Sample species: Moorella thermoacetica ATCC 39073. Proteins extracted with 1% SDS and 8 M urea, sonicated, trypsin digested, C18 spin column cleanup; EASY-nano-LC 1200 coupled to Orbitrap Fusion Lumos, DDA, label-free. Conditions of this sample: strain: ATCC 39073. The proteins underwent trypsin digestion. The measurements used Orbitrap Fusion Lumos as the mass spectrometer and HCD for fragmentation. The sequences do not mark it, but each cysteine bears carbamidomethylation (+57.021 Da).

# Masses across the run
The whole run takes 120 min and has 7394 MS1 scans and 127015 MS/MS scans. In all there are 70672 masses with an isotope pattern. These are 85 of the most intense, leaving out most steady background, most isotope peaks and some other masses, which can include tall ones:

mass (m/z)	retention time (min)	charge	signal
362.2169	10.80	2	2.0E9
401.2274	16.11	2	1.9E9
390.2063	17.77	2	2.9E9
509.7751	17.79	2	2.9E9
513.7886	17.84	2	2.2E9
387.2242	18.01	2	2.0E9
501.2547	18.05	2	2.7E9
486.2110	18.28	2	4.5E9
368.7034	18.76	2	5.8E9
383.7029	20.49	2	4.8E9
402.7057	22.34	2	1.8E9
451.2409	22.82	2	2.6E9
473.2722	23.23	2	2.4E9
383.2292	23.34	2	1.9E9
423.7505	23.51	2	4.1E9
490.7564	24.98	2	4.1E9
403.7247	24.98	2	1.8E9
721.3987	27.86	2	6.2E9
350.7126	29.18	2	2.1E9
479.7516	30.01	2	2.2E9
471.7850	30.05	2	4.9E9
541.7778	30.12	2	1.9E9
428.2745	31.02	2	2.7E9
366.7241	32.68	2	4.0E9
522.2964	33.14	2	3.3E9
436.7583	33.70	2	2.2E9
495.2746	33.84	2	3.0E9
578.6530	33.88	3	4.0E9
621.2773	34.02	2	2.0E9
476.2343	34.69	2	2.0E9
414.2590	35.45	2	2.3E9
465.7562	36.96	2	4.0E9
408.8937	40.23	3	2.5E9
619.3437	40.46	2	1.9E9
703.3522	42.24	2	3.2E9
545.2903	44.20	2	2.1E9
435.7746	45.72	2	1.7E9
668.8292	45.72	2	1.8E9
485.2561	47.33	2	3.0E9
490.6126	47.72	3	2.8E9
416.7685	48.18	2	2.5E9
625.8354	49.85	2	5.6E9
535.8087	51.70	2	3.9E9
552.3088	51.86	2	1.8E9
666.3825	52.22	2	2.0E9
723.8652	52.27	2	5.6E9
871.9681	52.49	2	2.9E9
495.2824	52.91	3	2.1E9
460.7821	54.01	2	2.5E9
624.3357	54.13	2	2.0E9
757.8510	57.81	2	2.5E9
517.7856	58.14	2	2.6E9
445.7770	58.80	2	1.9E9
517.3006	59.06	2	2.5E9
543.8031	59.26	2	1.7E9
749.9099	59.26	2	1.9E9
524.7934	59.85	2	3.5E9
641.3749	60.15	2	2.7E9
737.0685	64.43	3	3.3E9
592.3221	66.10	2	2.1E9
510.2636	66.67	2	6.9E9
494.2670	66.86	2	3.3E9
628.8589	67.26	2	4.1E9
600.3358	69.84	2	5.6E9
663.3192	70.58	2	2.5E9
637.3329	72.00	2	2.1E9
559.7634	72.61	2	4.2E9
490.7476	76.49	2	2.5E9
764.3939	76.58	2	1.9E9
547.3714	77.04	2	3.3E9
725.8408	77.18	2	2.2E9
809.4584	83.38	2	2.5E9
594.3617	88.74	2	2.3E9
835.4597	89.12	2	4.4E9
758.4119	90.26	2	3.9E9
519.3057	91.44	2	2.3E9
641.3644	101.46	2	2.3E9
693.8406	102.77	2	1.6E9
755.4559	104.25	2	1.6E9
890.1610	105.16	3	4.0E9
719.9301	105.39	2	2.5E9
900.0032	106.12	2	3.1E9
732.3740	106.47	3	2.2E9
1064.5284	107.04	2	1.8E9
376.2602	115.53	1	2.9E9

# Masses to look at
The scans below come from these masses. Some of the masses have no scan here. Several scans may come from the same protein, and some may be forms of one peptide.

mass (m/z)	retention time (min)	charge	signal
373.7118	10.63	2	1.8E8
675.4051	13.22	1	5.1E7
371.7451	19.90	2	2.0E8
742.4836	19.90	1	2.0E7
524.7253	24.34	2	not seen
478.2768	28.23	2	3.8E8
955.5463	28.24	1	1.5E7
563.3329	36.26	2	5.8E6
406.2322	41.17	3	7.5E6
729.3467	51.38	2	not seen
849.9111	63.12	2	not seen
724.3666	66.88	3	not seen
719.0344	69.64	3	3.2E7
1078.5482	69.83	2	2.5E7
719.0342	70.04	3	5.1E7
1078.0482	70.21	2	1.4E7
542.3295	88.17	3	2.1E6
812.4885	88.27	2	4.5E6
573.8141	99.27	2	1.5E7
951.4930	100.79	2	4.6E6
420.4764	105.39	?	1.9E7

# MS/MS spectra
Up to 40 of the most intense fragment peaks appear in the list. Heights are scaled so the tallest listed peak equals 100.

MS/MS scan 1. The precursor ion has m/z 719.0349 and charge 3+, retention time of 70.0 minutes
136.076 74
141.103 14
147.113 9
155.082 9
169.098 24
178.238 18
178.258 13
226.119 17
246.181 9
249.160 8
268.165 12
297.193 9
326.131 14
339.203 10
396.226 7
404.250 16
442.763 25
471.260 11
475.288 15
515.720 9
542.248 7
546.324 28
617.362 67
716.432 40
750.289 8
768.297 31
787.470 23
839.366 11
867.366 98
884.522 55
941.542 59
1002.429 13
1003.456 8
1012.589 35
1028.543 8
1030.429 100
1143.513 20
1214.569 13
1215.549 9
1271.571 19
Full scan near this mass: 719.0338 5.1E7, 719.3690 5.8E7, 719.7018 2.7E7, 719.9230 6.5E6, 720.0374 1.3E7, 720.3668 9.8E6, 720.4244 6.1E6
Labelled peaks:
136.076  imm(Y)
141.103  int(PA-CO)
147.113  y1
155.082  int(GP)
169.098  int(PA)
226.119  int(AGP)
246.181  y2
268.165  int(PAV)
326.131  b3
339.203  int(LAGP)
404.250  y4
442.763  y10++
475.288  y5
515.720  b9++
542.248  int(PESEV)
546.324  y6
617.362  y7
716.432  y8
750.289  b7-H2O
768.297  b7
787.470  y9
839.366  a8
867.366  b8
884.522  y10
941.542  y11
1002.429  a9
1030.429  b9
1143.513  b10
1271.571  b12
Top candidate: MGHPESEVYLAGPAVAAASAVK, probability 0.99
Source protein: 3-isopropylmalate dehydratase large subunit (leuC, Q2RG98)

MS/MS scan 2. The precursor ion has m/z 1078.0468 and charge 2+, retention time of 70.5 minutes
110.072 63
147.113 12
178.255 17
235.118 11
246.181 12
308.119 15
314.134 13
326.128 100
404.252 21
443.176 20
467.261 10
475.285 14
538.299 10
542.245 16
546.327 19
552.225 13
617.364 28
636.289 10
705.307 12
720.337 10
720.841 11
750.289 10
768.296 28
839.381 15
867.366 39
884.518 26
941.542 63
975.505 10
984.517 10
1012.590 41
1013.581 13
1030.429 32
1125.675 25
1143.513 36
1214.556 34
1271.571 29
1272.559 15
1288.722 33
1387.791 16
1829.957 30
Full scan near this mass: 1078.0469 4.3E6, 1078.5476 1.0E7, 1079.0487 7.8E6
Same neutral mass as scan 1, in a different charge state and at about the same time. The peaks in common include that scan's y1, y2, y4, y5, y6, y7, y10 and y11.
Labelled peaks:
110.072  imm(H)
147.113  y1
235.118  int(HP)
246.181  y2
308.119  b3-H2O
314.134  int(PES)
326.128  b3
404.252  y4
443.176  int(PESE)
475.285  y5
542.245  int(PESEV)
546.327  y6
552.225  b5
617.364  y7
636.289  b12++
705.307  int(PESEVY)
720.337  b14++
720.841  b14++ isotope
750.289  b7-H2O
768.296  b7
867.366  b8
884.518  y10
941.542  y11
975.505  y20-NH3++
1012.590  y12
1030.429  b9
1125.675  y13
1143.513  b10
1214.556  b11
1271.571  b12
1288.722  y14
1387.791  y15
1829.957  y19
Top candidate: MGHPESEVYLAGPAVAAASAVK, probability 0.99
Source protein: 3-isopropylmalate dehydratase large subunit (leuC, Q2RG98)

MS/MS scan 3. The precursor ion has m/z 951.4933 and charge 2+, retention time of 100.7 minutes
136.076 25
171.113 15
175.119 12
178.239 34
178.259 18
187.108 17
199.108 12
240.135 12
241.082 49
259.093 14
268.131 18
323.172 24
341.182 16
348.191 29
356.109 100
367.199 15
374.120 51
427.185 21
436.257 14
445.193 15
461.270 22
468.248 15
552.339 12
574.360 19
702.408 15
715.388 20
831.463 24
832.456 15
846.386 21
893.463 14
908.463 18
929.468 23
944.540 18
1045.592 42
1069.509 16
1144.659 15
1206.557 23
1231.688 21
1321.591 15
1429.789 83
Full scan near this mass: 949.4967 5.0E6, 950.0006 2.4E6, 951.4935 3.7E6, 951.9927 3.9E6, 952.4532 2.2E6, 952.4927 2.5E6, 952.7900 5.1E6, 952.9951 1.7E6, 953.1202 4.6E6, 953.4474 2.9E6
Labelled peaks:
171.113  int(PT-CO)
187.108  int(SV)
199.108  int(PT)
241.082  b2-H2O
259.093  b2
348.191  y3
356.109  b3-H2O
374.120  b3
461.270  y4
574.360  y5
702.408  y6
831.463  y7
944.540  y8
1045.592  y9
1144.659  y10
1231.688  y11
1429.789  y13
Top candidate: EEDVPTSVTIEQLLNSK, probability 0.99
Source protein: Sulfur carrier protein ThiS (Moth_1662, Q2RHX5)

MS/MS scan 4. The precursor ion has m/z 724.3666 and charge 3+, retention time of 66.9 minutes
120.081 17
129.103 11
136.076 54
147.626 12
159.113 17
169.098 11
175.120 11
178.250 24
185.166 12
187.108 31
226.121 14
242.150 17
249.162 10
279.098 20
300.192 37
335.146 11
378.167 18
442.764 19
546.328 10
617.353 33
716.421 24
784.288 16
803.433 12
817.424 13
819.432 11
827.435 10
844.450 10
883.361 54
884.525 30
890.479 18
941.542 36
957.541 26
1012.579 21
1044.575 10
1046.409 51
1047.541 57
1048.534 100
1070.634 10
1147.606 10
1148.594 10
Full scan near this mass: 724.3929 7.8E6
Compared with scan 1, this peptide measures about 16.00 Da heavier. Recurring here: that scan's y6, y7, y8, y10, y10++ and y11. Moved by the same mass: that scan's b7 to 784.288, b8 to 883.361, b9 to 1046.409.
Labelled peaks:
129.103  y1-H2O
136.076  imm(Y)
159.113  y3++
169.098  int(PA)
226.121  int(AGP)
242.150  int(LAG)
300.192  y3-NH3
442.764  y10++
546.328  y6
617.353  y7
716.421  y8
784.288  b7
883.361  b8
884.525  y10
941.542  y11
1012.579  y12
1046.409  b9
Top candidate: M[+15.9949]GHPESEVYLAGPAVAAASAVK, probability 0.90
Source protein: 3-isopropylmalate dehydratase large subunit (leuC, Q2RG98)

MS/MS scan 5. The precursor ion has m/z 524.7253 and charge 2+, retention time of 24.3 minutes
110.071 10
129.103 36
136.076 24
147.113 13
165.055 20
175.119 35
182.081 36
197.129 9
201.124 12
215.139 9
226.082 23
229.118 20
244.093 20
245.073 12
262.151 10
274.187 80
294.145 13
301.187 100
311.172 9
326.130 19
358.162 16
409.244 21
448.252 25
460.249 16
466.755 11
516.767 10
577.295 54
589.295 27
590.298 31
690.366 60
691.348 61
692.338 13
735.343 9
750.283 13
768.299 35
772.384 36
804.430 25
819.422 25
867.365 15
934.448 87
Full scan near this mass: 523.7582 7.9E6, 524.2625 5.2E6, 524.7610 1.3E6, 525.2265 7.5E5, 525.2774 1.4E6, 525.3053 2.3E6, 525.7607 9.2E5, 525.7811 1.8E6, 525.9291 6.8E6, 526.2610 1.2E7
Relative to scan 2, the neutral mass is about 1106.64 Da lighter. The peaks in common include that scan's b3, b7 and b8. Moved by the same mass: that scan's y14 to 182.081 (y1 here).
Labelled peaks:
110.071  imm(H)
136.076  imm(Y)
182.081  y1
326.130  b3
750.283  b7-H2O
768.299  b7
867.365  b8
Top candidate: MGHPESEVY, probability 0.70
Source protein: 3-isopropylmalate dehydratase large subunit (leuC, Q2RG98), if the peptide is right

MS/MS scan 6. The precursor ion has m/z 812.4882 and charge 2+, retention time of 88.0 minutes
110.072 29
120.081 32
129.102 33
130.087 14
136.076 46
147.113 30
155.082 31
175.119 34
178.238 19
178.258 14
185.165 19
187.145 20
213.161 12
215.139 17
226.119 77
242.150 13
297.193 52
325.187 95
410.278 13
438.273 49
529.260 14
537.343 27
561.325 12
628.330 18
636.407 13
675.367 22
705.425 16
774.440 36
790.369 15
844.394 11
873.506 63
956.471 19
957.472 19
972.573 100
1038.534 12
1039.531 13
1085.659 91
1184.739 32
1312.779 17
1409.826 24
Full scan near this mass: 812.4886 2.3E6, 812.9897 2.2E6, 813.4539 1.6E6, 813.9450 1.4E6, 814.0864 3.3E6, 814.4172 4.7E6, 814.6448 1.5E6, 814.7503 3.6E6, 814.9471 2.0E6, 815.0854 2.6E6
Labelled peaks:
129.102  y1-H2O
130.087  y1-NH3
147.113  y1
155.082  int(PG)
185.165  int(VI-CO)
187.145  a2
213.161  int(VI)
215.139  b2
226.119  int(PGA)
325.187  int(PGAV)
438.273  int(PGAVI)
537.343  int(PGAVIV)
561.325  y5
675.367  y6
705.425  y14++
774.440  y7
873.506  y8
972.573  y9
1085.659  y10
1184.739  y11
1312.779  y13
1409.826  y14
Top candidate: ITPGAVIVVVNSEVVK, probability 0.99
Source protein: Sulfur carrier protein ThiS (Moth_1662, Q2RHX5)

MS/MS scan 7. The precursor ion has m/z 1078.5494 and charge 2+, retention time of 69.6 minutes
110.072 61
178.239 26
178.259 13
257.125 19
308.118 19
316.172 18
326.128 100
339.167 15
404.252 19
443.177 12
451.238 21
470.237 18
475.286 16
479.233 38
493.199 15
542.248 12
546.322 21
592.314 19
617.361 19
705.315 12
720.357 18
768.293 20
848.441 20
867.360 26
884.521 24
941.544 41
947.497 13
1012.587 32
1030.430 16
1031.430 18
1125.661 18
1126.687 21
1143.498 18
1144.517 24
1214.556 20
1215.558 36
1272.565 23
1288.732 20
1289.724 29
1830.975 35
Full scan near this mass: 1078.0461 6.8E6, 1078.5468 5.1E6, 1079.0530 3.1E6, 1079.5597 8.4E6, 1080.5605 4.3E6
Labelled peaks:
110.072  imm(H)
308.118  b3-H2O
326.128  b3
404.252  y4
443.177  int(PESE)
475.286  y5
542.248  int(PESEV)
546.322  y6
617.361  y7
768.293  b7
867.360  b8
884.521  y10
941.544  y11
1012.587  y12
1030.430  b9
1031.430  b9 isotope
1125.661  y13
1143.498  b10
1214.556  b11
1215.558  b11 isotope
1288.732  y14
Top candidate: MGHPESEVYLAGPAVAAASAVK with an M+1 precursor, probability 0.99
Source protein: 3-isopropylmalate dehydratase large subunit (leuC, Q2RG98)

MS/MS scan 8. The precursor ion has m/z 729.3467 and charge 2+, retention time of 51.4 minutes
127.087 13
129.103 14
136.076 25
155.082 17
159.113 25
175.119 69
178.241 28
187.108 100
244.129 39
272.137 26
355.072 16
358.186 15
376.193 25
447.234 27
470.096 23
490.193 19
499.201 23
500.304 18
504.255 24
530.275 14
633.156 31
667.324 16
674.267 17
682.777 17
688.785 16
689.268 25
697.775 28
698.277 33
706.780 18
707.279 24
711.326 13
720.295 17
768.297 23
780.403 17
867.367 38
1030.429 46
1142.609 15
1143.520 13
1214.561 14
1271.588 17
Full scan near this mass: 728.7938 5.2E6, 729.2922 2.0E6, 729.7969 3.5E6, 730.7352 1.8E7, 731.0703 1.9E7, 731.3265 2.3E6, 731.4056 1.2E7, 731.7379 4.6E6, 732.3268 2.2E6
Against scan 2, the neutral mass is about 697.40 Da lighter. Shared peaks include that scan's b7, b8, b9, b10 and b11.
Labelled peaks:
136.076  imm(Y)
187.108  y2
244.129  y3
768.297  b7
867.367  b8
1030.429  b9
1143.520  b10
1214.561  b11
Top candidate: MGHPESEVYLAGPA, probability 0.85
Source protein: 3-isopropylmalate dehydratase large subunit (leuC, Q2RG98)

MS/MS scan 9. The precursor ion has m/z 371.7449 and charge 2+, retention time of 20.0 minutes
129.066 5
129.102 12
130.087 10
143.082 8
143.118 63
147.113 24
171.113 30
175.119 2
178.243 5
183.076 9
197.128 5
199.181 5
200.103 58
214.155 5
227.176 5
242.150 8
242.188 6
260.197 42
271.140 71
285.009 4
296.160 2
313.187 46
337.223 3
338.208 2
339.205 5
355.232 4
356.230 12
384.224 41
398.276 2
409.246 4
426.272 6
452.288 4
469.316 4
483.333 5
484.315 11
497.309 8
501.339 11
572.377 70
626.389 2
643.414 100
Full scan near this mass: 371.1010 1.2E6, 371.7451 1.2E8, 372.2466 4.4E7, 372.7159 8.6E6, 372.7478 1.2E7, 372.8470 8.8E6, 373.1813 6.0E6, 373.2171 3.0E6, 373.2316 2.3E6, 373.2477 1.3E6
Labelled peaks:
129.102  y1-H2O
130.087  y1-NH3
143.082  int(AA)
143.118  a2
147.113  y1
171.113  b2
199.181  int(IL-CO)
200.103  int(AQ)
214.155  a3
227.176  int(IL)
242.150  b3
242.188  y2-H2O
260.197  y2
271.140  int(AAQ)
313.187  int(AQI)
355.232  int(QIL)
384.224  int(AAQI)
426.272  int(AQIL)
483.333  y4-H2O
484.315  y4-NH3
501.339  y4
572.377  y5
626.389  y6-NH3
643.414  y6
Top candidate: VAAQILK, probability 0.95
Source protein: 3-isopropylmalate dehydratase large subunit (leuC, Q2RG98)

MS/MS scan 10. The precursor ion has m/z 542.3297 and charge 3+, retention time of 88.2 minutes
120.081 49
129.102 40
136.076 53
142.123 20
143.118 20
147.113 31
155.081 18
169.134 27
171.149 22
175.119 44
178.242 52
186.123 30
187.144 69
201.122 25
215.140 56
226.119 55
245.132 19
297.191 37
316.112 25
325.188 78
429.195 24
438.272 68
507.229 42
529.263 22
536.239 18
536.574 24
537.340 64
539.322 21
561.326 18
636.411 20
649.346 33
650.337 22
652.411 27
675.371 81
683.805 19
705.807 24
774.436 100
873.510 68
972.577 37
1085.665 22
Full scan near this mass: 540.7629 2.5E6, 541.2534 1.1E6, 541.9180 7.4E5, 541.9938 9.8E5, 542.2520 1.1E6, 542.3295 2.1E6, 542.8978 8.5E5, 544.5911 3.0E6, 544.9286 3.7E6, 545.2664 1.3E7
Labelled peaks:
129.102  y1-H2O
147.113  y1
187.144  a2
215.140  b2
226.119  int(PGA)
325.188  int(PGAV)
438.272  int(PGAVI)
537.340  int(PGAVIV)
539.322  b6
561.326  y5
652.411  b7
675.371  y6
774.436  y7
873.510  y8
972.577  y9
1085.665  y10
Top candidate: ITPGAVIVVVNSEVVK with an M+1 precursor, probability 0.99
Source protein: Sulfur carrier protein ThiS (Moth_1662, Q2RHX5)

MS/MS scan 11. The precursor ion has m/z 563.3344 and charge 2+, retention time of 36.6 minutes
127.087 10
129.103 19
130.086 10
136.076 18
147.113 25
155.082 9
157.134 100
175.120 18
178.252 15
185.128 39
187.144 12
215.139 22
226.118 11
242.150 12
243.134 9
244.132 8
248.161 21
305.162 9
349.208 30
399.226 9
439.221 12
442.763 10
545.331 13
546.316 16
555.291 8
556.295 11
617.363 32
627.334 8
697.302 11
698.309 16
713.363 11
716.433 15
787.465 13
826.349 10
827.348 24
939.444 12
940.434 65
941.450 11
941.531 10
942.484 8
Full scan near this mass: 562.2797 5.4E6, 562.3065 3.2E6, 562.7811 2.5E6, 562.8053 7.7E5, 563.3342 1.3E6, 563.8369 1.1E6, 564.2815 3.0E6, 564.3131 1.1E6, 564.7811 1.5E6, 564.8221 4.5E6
Compared with scan 2, the neutral mass is about 1029.42 Da lighter. The peaks in common include scan 2's y1, y6, y7 and y11. Moved by the same mass: that scan's b11 to 185.128 (b2 here), b12 to 242.150 (b3 here).
Labelled peaks:
129.103  y1-H2O
130.086  y1-NH3
147.113  y1
157.134  a2
185.128  b2
226.118  int(AGP)
242.150  b3
442.763  y10++
546.316  y6
617.363  y7
716.433  y8
787.465  y9
941.531  y11
Top candidate: LAGPAVAAASAVK, probability 0.99
Source protein: 3-isopropylmalate dehydratase large subunit (leuC, Q2RG98)

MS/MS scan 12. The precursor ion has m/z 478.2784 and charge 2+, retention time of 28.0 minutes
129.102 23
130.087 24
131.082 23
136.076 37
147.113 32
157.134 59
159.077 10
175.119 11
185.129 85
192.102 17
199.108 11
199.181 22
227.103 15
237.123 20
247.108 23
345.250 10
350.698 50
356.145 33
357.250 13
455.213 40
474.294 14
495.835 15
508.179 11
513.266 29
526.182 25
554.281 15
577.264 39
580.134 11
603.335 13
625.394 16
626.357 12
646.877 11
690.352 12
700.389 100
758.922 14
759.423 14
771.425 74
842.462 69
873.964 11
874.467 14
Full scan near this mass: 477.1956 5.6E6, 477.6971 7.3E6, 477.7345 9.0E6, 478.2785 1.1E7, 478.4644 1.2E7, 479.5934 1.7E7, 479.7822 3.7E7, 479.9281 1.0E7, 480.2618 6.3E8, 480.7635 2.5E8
Labelled peaks:
129.102  y1-H2O
130.087  y1-NH3
147.113  y1
157.134  a2
185.129  b2
199.108  int(PE-CO)
227.103  int(PE)
345.250  y3
350.698  y6++
356.145  int(PEE)
455.213  int(PEEV)
474.294  y4
554.281  int(PEEVV)
603.335  y5
700.389  y6
771.425  y7
842.462  y8
Top candidate: IAAPEEVVK, probability 0.99
Source protein: 3-isopropylmalate dehydratase large subunit (leuC, Q2RG98)

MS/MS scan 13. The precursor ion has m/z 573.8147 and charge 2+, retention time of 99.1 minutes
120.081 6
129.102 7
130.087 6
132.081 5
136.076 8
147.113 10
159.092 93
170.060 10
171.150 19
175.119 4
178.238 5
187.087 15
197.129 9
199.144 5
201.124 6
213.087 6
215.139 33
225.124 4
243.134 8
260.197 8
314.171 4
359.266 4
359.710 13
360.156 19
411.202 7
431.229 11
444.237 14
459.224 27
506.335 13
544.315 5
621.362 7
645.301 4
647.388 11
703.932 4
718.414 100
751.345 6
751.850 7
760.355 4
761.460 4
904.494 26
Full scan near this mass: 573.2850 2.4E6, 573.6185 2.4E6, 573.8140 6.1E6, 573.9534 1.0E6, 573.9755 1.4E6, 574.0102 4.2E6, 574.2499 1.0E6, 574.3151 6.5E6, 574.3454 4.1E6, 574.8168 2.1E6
Labelled peaks:
120.081  imm(F)
129.102  y1-H2O
130.087  y1-NH3
147.113  y1
159.092  imm(W)
213.087  int(PD)
215.139  a2
225.124  b2-H2O
243.134  b2
260.197  y2
359.266  y3
359.710  y6++
360.156  int(PDF)
411.202  b3-H2O
444.237  y7-NH3++
459.224  int(PDFV)
506.335  y4
621.362  y5
718.414  y6
904.494  y7
Top candidate: ELWPDFVIK, probability 0.99
Source protein: Sulfur carrier protein ThiS (Moth_1662, Q2RHX5)

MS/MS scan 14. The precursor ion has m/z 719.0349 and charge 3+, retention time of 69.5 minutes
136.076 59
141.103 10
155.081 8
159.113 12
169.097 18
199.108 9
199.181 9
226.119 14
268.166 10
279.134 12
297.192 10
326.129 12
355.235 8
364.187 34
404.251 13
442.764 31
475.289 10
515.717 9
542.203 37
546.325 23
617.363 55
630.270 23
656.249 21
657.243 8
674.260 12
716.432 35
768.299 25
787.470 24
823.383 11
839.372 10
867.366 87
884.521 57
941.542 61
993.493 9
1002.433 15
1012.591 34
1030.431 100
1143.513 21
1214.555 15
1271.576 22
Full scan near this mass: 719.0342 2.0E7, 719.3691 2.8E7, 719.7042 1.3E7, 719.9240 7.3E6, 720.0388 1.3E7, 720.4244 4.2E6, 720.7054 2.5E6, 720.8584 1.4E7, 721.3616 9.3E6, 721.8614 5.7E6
The same precursor as scan 1 and at about the same time. Shared peaks include scan 1's y5, y6, y7, y8, y9, y10, y10++ and y11.
Labelled peaks:
136.076  imm(Y)
141.103  int(PA-CO)
155.081  int(GP)
159.113  y3++
169.097  int(PA)
226.119  int(AGP)
268.166  int(PAV)
326.129  b3
404.251  y4
442.764  y10++
475.289  y5
515.717  b9++
546.325  y6
617.363  y7
716.432  y8
768.299  b7
787.470  y9
839.372  a8
867.366  b8
884.521  y10
941.542  y11
1002.433  a9
1030.431  b9
1143.513  b10
1214.555  b11
1271.576  b12
Top candidate: MGHPESEVYLAGPAVAAASAVK, probability 0.99
Source protein: 3-isopropylmalate dehydratase large subunit (leuC, Q2RG98)

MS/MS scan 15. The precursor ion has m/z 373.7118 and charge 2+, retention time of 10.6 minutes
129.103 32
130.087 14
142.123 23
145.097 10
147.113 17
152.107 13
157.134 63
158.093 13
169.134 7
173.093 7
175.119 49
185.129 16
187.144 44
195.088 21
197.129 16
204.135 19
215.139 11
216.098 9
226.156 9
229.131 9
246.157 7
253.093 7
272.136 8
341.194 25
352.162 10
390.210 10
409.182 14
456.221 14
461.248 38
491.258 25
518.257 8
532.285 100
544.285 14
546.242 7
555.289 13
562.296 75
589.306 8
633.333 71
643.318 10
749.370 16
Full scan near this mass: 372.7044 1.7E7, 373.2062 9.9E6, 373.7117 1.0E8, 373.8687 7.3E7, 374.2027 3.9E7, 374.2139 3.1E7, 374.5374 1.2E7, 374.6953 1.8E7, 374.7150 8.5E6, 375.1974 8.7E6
Labelled peaks:
145.097  int(TA-CO)
158.093  y1-NH3
173.093  int(TA)
175.119  y1
187.144  a2
197.129  b2-H2O
215.139  b2
216.098  int(SQ)
229.131  y2-NH3
246.157  y2
461.248  y4
532.285  y5
633.333  y6
Top candidate: LTASQAR, probability 0.80

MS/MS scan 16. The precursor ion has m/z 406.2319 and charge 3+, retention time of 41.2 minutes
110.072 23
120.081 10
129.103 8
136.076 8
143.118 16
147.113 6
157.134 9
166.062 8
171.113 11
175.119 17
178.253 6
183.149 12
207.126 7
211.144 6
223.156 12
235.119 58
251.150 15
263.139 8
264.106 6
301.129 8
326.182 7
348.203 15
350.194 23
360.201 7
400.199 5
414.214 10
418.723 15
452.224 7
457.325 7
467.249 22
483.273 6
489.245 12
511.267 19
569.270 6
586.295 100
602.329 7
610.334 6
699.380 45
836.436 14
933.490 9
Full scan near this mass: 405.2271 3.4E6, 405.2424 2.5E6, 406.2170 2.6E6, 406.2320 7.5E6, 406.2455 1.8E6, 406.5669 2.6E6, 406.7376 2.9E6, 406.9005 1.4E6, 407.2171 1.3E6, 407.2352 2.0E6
Labelled peaks:
110.072  imm(H)
143.118  a2
171.113  b2
175.119  y1
183.149  int(LP-CO)
207.126  int(PH-CO)
211.144  int(LP)
223.156  int(HL-CO)
235.119  int(PH)
251.150  int(HL)
348.203  int(LPH)
350.194  y6++
360.201  y3
418.723  y7++
467.249  y8++
489.245  y4
569.270  y5-NH3
586.295  y5
699.380  y6
836.436  y7
933.490  y8
Top candidate: VALPHLPENAR, probability 0.99
Source protein: 3-isopropylmalate dehydratase large subunit (leuC, Q2RG98)

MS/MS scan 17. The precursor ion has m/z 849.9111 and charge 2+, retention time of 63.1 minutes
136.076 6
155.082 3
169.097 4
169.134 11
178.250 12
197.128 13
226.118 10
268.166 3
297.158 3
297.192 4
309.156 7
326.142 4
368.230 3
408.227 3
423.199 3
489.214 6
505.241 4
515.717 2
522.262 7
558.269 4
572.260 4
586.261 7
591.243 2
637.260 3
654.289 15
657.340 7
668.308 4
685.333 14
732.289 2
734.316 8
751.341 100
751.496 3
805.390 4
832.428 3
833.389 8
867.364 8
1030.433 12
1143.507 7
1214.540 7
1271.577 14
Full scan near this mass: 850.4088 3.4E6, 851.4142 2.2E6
Compared with scan 8, this peptide measures about 241.13 Da heavier. The peaks in common include scan 8's b8, b9, b10 and b11.
Labelled peaks:
136.076  imm(Y)
515.717  b9++
572.260  b10++
805.390  b16++
867.364  b8
1030.433  b9
1143.507  b10
1214.540  b11
1271.577  b12
Top candidate: MGHPESEVYLAGPAVAA, probability 0.85
Source protein: 3-isopropylmalate dehydratase large subunit (leuC, Q2RG98)

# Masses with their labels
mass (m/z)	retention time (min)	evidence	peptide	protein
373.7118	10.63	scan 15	LTASQAR (uncertain)	-
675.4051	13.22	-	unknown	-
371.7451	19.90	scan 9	VAAQILK	leuC
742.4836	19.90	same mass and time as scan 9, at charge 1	VAAQILK	leuC
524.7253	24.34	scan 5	MGHPESEVY (uncertain)	leuC, if the peptide is right
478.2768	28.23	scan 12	IAAPEEVVK	leuC
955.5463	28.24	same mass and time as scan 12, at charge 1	IAAPEEVVK	leuC
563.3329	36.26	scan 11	LAGPAVAAASAVK	leuC
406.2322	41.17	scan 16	VALPHLPENAR	leuC
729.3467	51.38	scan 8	MGHPESEVYLAGPA	leuC
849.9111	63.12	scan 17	MGHPESEVYLAGPAVAA	leuC
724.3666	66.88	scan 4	M[+15.9949]GHPESEVYLAGPAVAAASAVK	leuC
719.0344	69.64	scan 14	MGHPESEVYLAGPAVAAASAVK	leuC
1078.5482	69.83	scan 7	MGHPESEVYLAGPAVAAASAVK with an M+1 precursor	leuC
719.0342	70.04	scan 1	MGHPESEVYLAGPAVAAASAVK	leuC
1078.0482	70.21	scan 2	MGHPESEVYLAGPAVAAASAVK	leuC
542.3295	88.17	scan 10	ITPGAVIVVVNSEVVK with an M+1 precursor	Sulfur carrier protein ThiS (Q2RHX5)
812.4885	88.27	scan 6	ITPGAVIVVVNSEVVK	Sulfur carrier protein ThiS (Q2RHX5)
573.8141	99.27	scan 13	ELWPDFVIK	Sulfur carrier protein ThiS (Q2RHX5)
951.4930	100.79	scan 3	EEDVPTSVTIEQLLNSK	Sulfur carrier protein ThiS (Q2RHX5)
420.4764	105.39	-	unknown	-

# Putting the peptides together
- Scans 1, 2, 4, 7, 8, 9, 11, 12, 14, 16 and 17: 7 peptides of 3-isopropylmalate dehydratase large subunit (leuC, Q2RG98). These scans cover residues 272-282, 310-316, 389-410 and 413-421 of its 421 residues. Scan 5 may belong here too.
- Scans 3, 6, 10 and 13: 3 peptides of Sulfur carrier protein ThiS (Moth_1662, Q2RHX5). These scans cover residues 9-25, 27-42 and 44-52 of its 66 residues.